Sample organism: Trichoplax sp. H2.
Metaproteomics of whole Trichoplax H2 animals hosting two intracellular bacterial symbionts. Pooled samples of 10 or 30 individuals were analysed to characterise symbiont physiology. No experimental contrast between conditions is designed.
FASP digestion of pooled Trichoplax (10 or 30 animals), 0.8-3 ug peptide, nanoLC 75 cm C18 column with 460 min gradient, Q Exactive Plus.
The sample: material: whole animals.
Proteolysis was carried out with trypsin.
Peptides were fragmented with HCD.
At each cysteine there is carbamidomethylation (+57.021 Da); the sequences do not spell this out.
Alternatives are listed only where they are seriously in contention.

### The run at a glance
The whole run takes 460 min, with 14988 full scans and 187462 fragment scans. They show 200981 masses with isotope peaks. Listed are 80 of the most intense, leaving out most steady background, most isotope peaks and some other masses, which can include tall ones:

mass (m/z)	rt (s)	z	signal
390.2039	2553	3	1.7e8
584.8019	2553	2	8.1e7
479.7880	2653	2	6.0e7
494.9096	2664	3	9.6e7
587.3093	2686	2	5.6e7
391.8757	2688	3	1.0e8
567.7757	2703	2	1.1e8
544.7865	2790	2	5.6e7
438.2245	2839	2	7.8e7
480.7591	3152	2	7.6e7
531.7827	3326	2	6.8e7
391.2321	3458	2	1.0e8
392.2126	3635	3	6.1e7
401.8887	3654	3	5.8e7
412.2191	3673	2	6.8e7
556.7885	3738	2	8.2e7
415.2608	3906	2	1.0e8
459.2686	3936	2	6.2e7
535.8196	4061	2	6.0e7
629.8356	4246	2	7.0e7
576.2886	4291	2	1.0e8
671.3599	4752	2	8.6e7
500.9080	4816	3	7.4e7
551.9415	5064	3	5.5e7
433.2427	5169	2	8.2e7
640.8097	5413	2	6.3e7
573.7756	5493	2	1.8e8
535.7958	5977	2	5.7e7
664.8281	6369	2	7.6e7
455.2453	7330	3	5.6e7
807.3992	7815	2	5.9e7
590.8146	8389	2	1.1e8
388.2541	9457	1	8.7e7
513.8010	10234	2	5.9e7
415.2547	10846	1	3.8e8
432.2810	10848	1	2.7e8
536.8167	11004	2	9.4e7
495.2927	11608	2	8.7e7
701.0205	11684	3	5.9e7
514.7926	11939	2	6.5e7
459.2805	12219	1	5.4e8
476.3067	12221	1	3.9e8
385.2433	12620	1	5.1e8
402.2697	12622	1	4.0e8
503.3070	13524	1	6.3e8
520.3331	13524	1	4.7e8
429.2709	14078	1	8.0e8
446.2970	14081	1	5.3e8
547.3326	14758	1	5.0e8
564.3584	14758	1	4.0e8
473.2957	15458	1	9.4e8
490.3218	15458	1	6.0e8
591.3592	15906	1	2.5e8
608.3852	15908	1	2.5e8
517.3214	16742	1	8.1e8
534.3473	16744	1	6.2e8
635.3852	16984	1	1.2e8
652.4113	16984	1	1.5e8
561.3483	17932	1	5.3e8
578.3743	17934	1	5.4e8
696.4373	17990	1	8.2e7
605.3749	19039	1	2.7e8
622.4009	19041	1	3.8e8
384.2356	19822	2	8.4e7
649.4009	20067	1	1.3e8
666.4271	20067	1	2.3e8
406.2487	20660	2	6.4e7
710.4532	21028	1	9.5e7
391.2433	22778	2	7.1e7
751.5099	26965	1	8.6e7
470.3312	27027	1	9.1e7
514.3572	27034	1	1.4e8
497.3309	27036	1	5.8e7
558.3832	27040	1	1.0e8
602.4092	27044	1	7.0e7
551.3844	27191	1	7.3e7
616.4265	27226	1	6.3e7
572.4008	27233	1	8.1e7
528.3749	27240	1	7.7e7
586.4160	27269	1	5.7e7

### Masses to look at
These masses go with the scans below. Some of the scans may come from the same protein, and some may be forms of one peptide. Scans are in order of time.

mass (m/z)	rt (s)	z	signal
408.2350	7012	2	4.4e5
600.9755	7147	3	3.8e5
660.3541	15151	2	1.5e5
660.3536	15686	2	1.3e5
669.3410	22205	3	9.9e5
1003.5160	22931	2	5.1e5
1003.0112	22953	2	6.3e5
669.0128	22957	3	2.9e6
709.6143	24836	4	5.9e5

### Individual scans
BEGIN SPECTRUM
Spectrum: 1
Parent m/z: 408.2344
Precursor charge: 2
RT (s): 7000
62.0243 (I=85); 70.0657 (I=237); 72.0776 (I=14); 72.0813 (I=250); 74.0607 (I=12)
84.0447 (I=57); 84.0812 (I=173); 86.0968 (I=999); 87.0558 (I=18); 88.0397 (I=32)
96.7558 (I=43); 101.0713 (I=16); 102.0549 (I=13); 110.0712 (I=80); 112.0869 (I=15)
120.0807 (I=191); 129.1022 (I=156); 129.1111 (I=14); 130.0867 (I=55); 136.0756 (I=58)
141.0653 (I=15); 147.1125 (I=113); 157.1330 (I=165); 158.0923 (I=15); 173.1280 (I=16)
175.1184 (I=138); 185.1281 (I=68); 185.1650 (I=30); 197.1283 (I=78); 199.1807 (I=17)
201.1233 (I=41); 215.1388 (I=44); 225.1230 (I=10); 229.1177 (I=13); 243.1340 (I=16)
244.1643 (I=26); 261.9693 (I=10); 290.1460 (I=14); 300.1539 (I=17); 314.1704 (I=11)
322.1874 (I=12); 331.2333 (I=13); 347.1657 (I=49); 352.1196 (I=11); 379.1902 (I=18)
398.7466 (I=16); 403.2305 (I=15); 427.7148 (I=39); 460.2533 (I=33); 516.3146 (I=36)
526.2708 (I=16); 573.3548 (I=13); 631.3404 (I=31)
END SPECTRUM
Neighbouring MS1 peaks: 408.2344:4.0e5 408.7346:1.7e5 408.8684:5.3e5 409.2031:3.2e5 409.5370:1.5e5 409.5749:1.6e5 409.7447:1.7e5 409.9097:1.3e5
Peak assignments:
y1 175.1184
y2 290.1460
y3 403.2305
y4 516.3146
y5 631.3404
b2 185.1281
b3 300.1539
y1-NH3 158.0923
a2 157.1330
internal DL-CO 201.1233
internal DL 229.1177
L/I immonium 86.0968
D immonium 88.0397
R-NH3 immonium 112.0869
Assignment: LADLIDR, 0.98
Source protein: a variant or close relative of Aldehyde dehydrogenase domain-containing protein (TRIADDRAFT_37388, B3RSM8, Trichoplax adhaerens)

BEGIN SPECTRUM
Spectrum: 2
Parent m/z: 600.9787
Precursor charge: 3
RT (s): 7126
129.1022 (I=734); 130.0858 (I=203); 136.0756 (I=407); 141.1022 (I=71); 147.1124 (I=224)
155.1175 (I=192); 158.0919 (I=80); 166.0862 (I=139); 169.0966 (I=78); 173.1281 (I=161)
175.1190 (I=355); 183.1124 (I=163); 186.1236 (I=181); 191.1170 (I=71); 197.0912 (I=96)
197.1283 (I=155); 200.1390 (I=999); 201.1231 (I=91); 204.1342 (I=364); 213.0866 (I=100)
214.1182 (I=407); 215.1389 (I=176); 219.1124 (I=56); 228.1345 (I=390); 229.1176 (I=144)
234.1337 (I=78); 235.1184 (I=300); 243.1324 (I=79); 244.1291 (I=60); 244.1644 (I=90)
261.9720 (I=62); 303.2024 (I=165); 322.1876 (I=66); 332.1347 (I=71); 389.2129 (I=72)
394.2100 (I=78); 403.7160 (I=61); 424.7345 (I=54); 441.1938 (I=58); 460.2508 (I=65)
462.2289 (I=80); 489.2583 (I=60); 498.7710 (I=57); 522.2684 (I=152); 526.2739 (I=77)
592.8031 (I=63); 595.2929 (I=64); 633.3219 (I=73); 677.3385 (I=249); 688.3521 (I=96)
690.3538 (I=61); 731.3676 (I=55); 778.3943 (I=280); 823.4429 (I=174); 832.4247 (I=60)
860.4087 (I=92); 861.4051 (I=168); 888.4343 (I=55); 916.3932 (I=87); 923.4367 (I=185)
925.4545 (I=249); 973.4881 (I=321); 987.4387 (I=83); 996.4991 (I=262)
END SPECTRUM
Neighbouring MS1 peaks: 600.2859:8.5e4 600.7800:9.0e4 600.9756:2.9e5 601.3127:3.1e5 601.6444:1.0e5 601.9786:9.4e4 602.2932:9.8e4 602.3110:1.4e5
Peak assignments:
y1 147.1124
y2 204.1342
y3 303.2024
y7 677.3385
y8 778.3943
y9 925.4545
y10 996.4991
y16²⁺ 832.4247
b2 235.1184
y1-H2O 129.1022
y1-NH3 130.0858
y2-H2O 186.1236
b3-H2O 332.1347
b7-H2O²⁺ 394.2100
parent-NH3³⁺ 595.2929
internal PDID 441.1938
Assignment: HPDIDKVAFTGSTEVGK, 0.98
Source protein: Aldehyde dehydrogenase domain-containing protein (TRIADDRAFT_37388, B3RSM8, Trichoplax adhaerens)

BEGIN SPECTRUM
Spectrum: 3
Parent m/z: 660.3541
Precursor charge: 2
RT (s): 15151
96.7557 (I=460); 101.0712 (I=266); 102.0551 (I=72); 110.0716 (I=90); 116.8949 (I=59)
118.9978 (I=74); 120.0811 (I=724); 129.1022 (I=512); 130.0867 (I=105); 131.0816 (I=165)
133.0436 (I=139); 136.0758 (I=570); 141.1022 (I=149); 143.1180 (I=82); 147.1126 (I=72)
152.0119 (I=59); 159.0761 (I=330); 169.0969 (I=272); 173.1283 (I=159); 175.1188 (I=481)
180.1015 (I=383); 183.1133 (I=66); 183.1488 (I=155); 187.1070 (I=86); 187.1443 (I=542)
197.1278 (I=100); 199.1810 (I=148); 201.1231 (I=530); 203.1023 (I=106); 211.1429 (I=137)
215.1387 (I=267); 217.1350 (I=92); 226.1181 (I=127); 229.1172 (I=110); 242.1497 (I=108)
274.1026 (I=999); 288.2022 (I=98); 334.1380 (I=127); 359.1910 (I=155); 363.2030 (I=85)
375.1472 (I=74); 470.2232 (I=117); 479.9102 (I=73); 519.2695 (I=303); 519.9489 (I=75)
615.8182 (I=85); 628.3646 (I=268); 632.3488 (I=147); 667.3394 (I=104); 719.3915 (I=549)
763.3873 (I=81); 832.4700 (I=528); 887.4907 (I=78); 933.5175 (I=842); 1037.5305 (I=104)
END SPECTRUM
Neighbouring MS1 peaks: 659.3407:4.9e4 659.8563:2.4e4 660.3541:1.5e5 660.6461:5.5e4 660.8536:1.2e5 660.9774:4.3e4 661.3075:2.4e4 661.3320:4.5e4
Peak assignments:
y1 175.1188
y2 288.2022
y4 519.2695
y5 632.3488
y6 719.3915
y7 832.4700
y8 933.5175
b2 159.0761
b3 274.1026
b5-H2O 470.2232
a2 131.0816
C(cam) immonium 133.0436
Assignment: SADITLSIACLR, 0.99
Source protein: Aldehyde dehydrogenase domain-containing protein (TRIADDRAFT_37388, B3RSM8, Trichoplax adhaerens)

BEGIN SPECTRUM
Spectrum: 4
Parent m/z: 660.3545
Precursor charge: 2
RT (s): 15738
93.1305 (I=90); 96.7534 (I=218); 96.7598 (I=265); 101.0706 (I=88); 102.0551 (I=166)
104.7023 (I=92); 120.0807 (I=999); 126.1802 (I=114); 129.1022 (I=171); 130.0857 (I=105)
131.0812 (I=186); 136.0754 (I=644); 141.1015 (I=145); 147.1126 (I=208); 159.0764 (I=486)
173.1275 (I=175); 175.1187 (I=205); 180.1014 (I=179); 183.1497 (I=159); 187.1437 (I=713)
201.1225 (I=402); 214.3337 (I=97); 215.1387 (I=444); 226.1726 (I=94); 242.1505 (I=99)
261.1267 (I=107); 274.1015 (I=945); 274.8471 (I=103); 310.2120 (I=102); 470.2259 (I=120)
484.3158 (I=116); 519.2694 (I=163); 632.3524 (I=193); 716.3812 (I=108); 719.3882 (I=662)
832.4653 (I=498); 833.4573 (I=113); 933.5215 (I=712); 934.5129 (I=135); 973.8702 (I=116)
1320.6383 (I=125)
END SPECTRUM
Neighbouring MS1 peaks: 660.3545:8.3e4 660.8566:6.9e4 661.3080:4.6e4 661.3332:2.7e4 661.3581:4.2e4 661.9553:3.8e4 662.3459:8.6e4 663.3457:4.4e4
Same precursor as scan 3, but 10 min later. Shared peaks include that scan's b2, b3, y1, y4, y5, y6, y7 and y8.
Peak assignments:
y1 175.1187
y4 519.2694
y5 632.3524
y6 719.3882
y7 832.4653
y8 933.5215
b2 159.0764
b3 274.1015
b5-H2O 470.2259
a2 131.0812
Assignment: SADITLSIACLR, 0.99
Source protein: Aldehyde dehydrogenase domain-containing protein (TRIADDRAFT_37388, B3RSM8, Trichoplax adhaerens)

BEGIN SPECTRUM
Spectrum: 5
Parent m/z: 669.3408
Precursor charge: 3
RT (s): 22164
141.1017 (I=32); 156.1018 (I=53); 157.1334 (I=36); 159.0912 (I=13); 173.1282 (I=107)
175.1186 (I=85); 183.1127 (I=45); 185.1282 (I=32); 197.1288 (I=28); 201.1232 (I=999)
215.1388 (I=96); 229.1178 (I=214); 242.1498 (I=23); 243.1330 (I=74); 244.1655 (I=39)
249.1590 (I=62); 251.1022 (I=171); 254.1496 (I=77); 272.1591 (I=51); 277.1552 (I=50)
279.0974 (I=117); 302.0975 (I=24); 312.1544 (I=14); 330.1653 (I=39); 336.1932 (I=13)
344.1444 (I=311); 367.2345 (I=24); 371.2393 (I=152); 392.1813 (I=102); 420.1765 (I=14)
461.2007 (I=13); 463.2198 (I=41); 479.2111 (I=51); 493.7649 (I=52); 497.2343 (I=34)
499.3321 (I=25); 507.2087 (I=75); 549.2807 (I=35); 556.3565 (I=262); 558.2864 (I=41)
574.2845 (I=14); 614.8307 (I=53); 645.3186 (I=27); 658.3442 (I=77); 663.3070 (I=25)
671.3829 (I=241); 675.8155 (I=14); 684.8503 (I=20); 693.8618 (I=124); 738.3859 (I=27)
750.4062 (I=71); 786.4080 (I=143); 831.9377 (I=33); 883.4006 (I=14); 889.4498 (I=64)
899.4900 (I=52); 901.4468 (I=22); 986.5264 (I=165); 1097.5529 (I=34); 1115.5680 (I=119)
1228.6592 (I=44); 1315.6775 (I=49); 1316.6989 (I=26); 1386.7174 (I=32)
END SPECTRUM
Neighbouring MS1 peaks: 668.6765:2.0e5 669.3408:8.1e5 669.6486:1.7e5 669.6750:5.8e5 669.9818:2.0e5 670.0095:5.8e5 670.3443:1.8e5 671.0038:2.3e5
Peak assignments:
y1 175.1186
y3 371.2393
y4 499.3321
y5 556.3565
y6 671.3829
y6²⁺ 336.1932
y7 786.4080
y8 899.4900
y9 986.5264
y9²⁺ 493.7649
y10 1115.5680
y10²⁺ 558.2864
y11 1228.6592
y11²⁺ 614.8307
y12 1315.6775
y12²⁺ 658.3442
y13 1386.7174
y13²⁺ 693.8618
y14²⁺ 750.4062
y15²⁺ 831.9377
y16²⁺ 889.4498
b2 229.1178
b3 344.1444
b4 507.2087
y10-H2O 1097.5529
y10-H2O²⁺ 549.2807
y13-H2O²⁺ 684.8503
a2 201.1232
a4 479.2111
internal LA-CO 157.1334
internal LA 185.1282
internal PV 197.1288
internal LE-CO 215.1388
internal LE 243.1330
internal YL-CO 249.1590
internal DY-CO 251.1022
internal LAS-H2O 254.1496
internal LAS 272.1591
internal YL 277.1552
internal DY 279.0974
internal SLE-H2O 312.1544
internal SLE 330.1653
internal IDY 392.1813
internal DYLA 463.2198
Assignment: DIDYLASLESLDN[Deamidated]GKPVR, 0.99
Source protein: Aldehyde dehydrogenase domain-containing protein (TRIADDRAFT_37388, B3RSM8, Trichoplax adhaerens)

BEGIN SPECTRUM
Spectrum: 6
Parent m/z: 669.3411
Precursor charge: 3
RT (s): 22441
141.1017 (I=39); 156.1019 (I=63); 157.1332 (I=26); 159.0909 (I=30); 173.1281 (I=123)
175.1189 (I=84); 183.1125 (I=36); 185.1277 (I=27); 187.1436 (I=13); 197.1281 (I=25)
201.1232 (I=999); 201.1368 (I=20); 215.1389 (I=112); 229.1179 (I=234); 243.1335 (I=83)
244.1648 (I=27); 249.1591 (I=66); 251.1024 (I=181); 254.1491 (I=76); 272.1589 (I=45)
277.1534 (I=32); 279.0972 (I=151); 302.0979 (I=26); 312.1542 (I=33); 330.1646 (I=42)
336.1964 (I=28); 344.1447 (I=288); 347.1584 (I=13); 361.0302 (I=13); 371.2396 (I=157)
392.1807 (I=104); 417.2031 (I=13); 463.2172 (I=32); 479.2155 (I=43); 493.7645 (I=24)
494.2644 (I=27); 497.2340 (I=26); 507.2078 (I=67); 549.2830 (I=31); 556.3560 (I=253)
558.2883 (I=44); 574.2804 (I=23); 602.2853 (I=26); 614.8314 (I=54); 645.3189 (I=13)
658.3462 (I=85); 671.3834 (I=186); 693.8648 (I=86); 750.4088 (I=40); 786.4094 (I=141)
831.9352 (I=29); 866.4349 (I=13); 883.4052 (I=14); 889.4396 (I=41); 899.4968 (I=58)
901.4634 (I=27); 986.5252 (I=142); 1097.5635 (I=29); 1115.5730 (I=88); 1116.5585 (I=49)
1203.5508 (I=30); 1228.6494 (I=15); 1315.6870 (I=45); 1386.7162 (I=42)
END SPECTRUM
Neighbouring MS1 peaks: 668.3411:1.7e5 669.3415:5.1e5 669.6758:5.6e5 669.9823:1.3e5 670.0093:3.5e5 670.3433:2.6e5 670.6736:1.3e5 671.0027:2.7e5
Same precursor as scan 5, but 5 min later. Recurring here: that scan's y11, y11²⁺, y12, y12²⁺, y13, y13²⁺, y14²⁺ and y15²⁺.
Peak assignments:
y1 175.1189
y3 371.2396
y5 556.3560
y6 671.3834
y6²⁺ 336.1964
y7 786.4094
y8 899.4968
y9 986.5252
y9²⁺ 493.7645
y10 1115.5730
y10²⁺ 558.2883
y11 1228.6494
y11²⁺ 614.8314
y12 1315.6870
y12²⁺ 658.3462
y13 1386.7162
y13²⁺ 693.8648
y14²⁺ 750.4088
y15²⁺ 831.9352
b2 229.1179
b3 344.1447
b4 507.2078
y10-H2O 1097.5635
y10-H2O²⁺ 549.2830
b5-H2O 602.2853
a2 201.1232
a4 479.2155
internal LA-CO 157.1332
internal LA 185.1277
internal PV 197.1281
internal LE-CO 215.1389
internal LE 243.1335
internal YL-CO 249.1591
internal DY-CO 251.1024
internal LAS-H2O 254.1491
internal LAS 272.1589
internal YL 277.1534
internal DY 279.0972
internal SLE-H2O 312.1542
internal SLE 330.1646
internal IDY 392.1807
internal DYLA 463.2172
y9²⁺ isotope 494.2644
Assignment: DIDYLASLESLDN[Deamidated]GKPVR, 0.99
Source protein: Aldehyde dehydrogenase domain-containing protein (TRIADDRAFT_37388, B3RSM8, Trichoplax adhaerens)

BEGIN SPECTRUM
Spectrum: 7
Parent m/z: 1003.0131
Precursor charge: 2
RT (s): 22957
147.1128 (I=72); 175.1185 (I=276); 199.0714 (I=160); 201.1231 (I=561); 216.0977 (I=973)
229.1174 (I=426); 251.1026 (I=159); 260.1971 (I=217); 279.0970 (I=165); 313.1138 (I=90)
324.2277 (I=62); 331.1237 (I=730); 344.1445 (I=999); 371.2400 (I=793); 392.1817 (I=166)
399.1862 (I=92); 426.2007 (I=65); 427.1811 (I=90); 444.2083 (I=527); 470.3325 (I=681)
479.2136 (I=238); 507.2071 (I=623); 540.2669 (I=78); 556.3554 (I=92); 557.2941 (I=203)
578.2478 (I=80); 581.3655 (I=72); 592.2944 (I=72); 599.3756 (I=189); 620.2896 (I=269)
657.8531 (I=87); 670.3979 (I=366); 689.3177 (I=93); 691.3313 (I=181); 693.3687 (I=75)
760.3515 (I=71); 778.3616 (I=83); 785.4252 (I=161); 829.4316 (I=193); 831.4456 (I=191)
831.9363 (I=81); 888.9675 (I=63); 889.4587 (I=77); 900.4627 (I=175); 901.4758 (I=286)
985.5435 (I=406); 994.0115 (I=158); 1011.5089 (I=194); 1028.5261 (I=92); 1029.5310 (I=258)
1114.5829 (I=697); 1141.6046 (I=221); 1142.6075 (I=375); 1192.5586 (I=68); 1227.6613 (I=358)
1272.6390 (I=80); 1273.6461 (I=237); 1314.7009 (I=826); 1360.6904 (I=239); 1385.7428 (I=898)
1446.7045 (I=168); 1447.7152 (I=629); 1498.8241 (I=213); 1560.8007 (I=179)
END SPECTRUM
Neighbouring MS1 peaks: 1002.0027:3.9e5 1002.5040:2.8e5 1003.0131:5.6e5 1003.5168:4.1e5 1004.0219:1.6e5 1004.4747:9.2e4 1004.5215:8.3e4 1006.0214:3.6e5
Relative to scan 5, the neutral mass is about 0.99 Da lighter. Recurring here: scan 5's b2, b3, b4, y1, y3 and y5. Moved by the same mass: scan 5's y6 to 670.3979, y7 to 785.4252, y9 to 985.5435, y10 to 1114.5829, y11 to 1227.6613.
Peak assignments:
y1 175.1185
y3 371.2400
y5 556.3554
y6 670.3979
y7 785.4252
y9 985.5435
y10 1114.5829
y11 1227.6613
y12 1314.7009
y12²⁺ 657.8531
y13 1385.7428
y13²⁺ 693.3687
y14 1498.8241
y15²⁺ 831.4456
y16²⁺ 888.9675
b2 229.1174
b3 344.1445
b4 507.2071
b5 620.2896
b6 691.3313
b7 778.3616
b7-H2O 760.3515
a2 201.1231
a4 479.2136
a5 592.2944
parent-H2O²⁺ 994.0115
internal DY-CO 251.1026
internal DY 279.0970
internal IDY 392.1817
Assignment: DIDYLASLESLDNGKPVR, 0.99
Source protein: Aldehyde dehydrogenase domain-containing protein (TRIADDRAFT_37388, B3RSM8, Trichoplax adhaerens)

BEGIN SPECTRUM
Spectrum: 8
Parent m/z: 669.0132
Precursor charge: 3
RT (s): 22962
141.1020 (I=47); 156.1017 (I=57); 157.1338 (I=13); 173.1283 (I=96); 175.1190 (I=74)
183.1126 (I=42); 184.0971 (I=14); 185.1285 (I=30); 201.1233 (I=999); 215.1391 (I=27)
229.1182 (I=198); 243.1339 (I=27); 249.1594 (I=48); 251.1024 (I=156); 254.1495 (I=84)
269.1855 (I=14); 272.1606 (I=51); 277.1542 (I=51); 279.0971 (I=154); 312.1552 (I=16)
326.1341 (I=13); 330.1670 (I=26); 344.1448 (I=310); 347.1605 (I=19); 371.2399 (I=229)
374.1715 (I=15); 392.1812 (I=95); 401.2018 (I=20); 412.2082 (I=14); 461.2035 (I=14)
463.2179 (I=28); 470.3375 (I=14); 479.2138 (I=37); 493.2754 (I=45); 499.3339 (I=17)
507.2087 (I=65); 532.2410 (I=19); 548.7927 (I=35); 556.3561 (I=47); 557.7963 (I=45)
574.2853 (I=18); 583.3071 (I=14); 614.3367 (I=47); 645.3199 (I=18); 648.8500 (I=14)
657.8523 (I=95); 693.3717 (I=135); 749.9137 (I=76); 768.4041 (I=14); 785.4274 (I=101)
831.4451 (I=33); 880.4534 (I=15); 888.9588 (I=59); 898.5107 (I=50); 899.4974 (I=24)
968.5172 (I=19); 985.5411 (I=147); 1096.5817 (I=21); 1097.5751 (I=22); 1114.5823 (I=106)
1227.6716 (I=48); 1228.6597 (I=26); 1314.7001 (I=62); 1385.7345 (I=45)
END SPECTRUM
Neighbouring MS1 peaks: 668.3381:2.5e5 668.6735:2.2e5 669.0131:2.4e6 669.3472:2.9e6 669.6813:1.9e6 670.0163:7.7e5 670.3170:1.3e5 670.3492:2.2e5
Same neutral mass as scan 7, at another charge and at about the same time. The peaks in common include scan 7's y10, y11, y12, y12²⁺, y13, y13²⁺, y15²⁺ and y16²⁺.
Peak assignments:
y1 175.1190
y3 371.2399
y4 499.3339
y5 556.3561
y7 785.4274
y8 898.5107
y9 985.5411
y9²⁺ 493.2754
y10 1114.5823
y10²⁺ 557.7963
y11 1227.6716
y11²⁺ 614.3367
y12 1314.7001
y12²⁺ 657.8523
y13 1385.7345
y13²⁺ 693.3717
y14²⁺ 749.9137
y15²⁺ 831.4451
y16²⁺ 888.9588
b2 229.1182
b3 344.1448
b4 507.2087
y7-NH3 768.4041
y9-NH3 968.5172
y10-H2O 1096.5817
y10-H2O²⁺ 548.7927
y12-H2O²⁺ 648.8500
y16-NH3²⁺ 880.4534
b3-H2O 326.1341
a2 201.1233
a4 479.2138
internal LA-CO 157.1338
internal LA 185.1285
internal LE-CO 215.1391
internal LE 243.1339
internal YL-CO 249.1594
internal DY-CO 251.1024
internal LAS-H2O 254.1495
internal LAS 272.1606
internal YL 277.1542
internal DY 279.0971
internal SLE-H2O 312.1552
internal SLE 330.1670
internal IDY 392.1812
internal ASLE 401.2018
internal DYLA 463.2179
Assignment: DIDYLASLESLDNGKPVR, 0.99
Source protein: Aldehyde dehydrogenase domain-containing protein (TRIADDRAFT_37388, B3RSM8, Trichoplax adhaerens)

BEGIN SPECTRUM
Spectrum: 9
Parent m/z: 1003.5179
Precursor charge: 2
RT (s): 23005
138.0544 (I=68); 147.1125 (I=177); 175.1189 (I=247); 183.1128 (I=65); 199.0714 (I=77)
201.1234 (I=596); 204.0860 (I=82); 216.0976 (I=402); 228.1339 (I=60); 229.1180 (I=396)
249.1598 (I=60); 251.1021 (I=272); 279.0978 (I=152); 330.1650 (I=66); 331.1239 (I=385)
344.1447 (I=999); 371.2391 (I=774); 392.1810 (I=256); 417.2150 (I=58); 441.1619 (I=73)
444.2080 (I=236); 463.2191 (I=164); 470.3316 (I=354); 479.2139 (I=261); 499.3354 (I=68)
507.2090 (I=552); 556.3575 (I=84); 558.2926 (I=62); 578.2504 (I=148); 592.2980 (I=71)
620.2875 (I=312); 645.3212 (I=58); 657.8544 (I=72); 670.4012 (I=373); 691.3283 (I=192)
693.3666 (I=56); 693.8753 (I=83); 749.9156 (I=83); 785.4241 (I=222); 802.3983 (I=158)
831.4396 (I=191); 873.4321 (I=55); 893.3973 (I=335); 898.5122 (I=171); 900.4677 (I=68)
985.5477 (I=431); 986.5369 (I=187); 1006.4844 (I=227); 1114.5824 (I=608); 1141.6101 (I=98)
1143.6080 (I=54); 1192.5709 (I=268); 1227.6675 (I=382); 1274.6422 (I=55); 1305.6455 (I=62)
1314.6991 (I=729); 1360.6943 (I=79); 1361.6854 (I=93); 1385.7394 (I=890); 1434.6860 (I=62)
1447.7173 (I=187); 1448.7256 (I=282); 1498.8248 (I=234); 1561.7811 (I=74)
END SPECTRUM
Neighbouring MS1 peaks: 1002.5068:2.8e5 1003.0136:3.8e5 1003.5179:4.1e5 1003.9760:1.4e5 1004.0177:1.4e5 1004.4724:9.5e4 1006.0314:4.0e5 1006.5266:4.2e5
Peak assignments:
y1 175.1189
y3 371.2391
y4 499.3354
y5 556.3575
y6 670.4012
y7 785.4241
y8 898.5122
y9 985.5477
y10 1114.5824
y11 1227.6675
y12 1314.6991
y12²⁺ 657.8544
y13 1385.7394
y13²⁺ 693.3666
y14 1498.8248
y14²⁺ 749.9156
y15²⁺ 831.4396
b2 229.1180
b3 344.1447
b4 507.2090
b5 620.2875
b6 691.3283
b8-H2O 873.4321
a2 201.1234
a4 479.2139
a5 592.2980
internal DY-CO 251.1021
internal DY 279.0978
internal SLE 330.1650
internal IDY 392.1810
internal DYLA 463.2191
Assignment: DIDYLASLESLDNGKPVR with an M+1 precursor, 0.99
Source protein: Aldehyde dehydrogenase domain-containing protein (TRIADDRAFT_37388, B3RSM8, Trichoplax adhaerens)

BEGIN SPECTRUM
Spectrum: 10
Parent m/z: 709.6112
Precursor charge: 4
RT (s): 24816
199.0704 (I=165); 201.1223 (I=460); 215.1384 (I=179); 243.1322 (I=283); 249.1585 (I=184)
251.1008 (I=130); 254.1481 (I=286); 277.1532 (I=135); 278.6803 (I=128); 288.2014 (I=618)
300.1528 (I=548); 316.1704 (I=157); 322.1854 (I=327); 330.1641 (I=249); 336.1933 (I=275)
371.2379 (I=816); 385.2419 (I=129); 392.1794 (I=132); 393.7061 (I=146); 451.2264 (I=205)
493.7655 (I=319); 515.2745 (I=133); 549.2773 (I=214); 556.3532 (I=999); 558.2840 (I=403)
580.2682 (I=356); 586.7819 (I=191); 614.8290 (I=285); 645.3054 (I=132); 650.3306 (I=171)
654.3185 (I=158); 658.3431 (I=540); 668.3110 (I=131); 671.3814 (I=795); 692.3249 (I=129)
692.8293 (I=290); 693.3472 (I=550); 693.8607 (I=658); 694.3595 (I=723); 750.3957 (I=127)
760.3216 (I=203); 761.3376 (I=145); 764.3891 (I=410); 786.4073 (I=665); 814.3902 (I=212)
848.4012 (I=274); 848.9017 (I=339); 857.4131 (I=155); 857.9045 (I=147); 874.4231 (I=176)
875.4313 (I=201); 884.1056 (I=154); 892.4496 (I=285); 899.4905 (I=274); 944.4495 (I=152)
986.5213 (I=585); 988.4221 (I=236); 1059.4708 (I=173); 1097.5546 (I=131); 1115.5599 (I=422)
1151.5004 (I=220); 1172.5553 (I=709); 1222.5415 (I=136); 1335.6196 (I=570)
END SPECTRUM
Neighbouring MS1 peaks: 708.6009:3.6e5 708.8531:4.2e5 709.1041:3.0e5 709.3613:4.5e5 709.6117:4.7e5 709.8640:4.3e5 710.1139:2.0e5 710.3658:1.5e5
Peak assignments:
y3 371.2379
y5 556.3532
y5²⁺ 278.6803
y6 671.3814
y6²⁺ 336.1933
y7 786.4073
y7²⁺ 393.7061
y8 899.4905
y9 986.5213
y9²⁺ 493.7655
y10 1115.5599
y10²⁺ 558.2840
y11²⁺ 614.8290
y12²⁺ 658.3431
y13²⁺ 693.8607
y14²⁺ 750.3957
y20³⁺ 764.3891
y23³⁺ 884.1056
b3 300.1528
b8 944.4495
b10 1172.5553
b10²⁺ 586.7819
b11 1335.6196
b11²⁺ 668.3110
y10-H2O 1097.5546
y10-H2O²⁺ 549.2773
internal SL 201.1223
internal LE-CO 215.1384
internal LE 243.1322
internal YL-CO 249.1585
internal YL 277.1532
internal SLE 330.1641
internal LASL 385.2419
internal IDY 392.1794
y13²⁺ isotope 694.3595
Assignment: LADLMERDIDYLASLESLDN[Deamidated]GKPVR with an M+1 precursor, 0.85
Source protein: Aldehyde dehydrogenase domain-containing protein (TRIADDRAFT_37388, B3RSM8, Trichoplax adhaerens)

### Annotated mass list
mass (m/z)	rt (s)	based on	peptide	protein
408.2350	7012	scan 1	LADLIDR	a variant or close relative of Aldehyde dehydrogenase domain-containing protein (B3RSM8)
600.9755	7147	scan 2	HPDIDKVAFTGSTEVGK	Aldehyde dehydrogenase domain-containing protein (B3RSM8)
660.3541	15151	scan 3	SADITLSIACLR	Aldehyde dehydrogenase domain-containing protein (B3RSM8)
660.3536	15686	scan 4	SADITLSIACLR	Aldehyde dehydrogenase domain-containing protein (B3RSM8)
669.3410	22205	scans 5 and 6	DIDYLASLESLDN[Deamidated]GKPVR	Aldehyde dehydrogenase domain-containing protein (B3RSM8)
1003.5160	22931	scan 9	DIDYLASLESLDNGKPVR with an M+1 precursor	Aldehyde dehydrogenase domain-containing protein (B3RSM8)
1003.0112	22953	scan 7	DIDYLASLESLDNGKPVR	Aldehyde dehydrogenase domain-containing protein (B3RSM8)
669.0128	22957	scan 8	DIDYLASLESLDNGKPVR	Aldehyde dehydrogenase domain-containing protein (B3RSM8)
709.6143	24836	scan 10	LADLMERDIDYLASLESLDN[Deamidated]GKPVR with an M+1 precursor	Aldehyde dehydrogenase domain-containing protein (B3RSM8)

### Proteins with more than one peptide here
- Scans 1, 2, 3, 4, 5, 6, 7, 8, 9 and 10: 5 peptides of Aldehyde dehydrogenase domain-containing protein (TRIADDRAFT_37388, B3RSM8, Trichoplax adhaerens) or of its close relatives.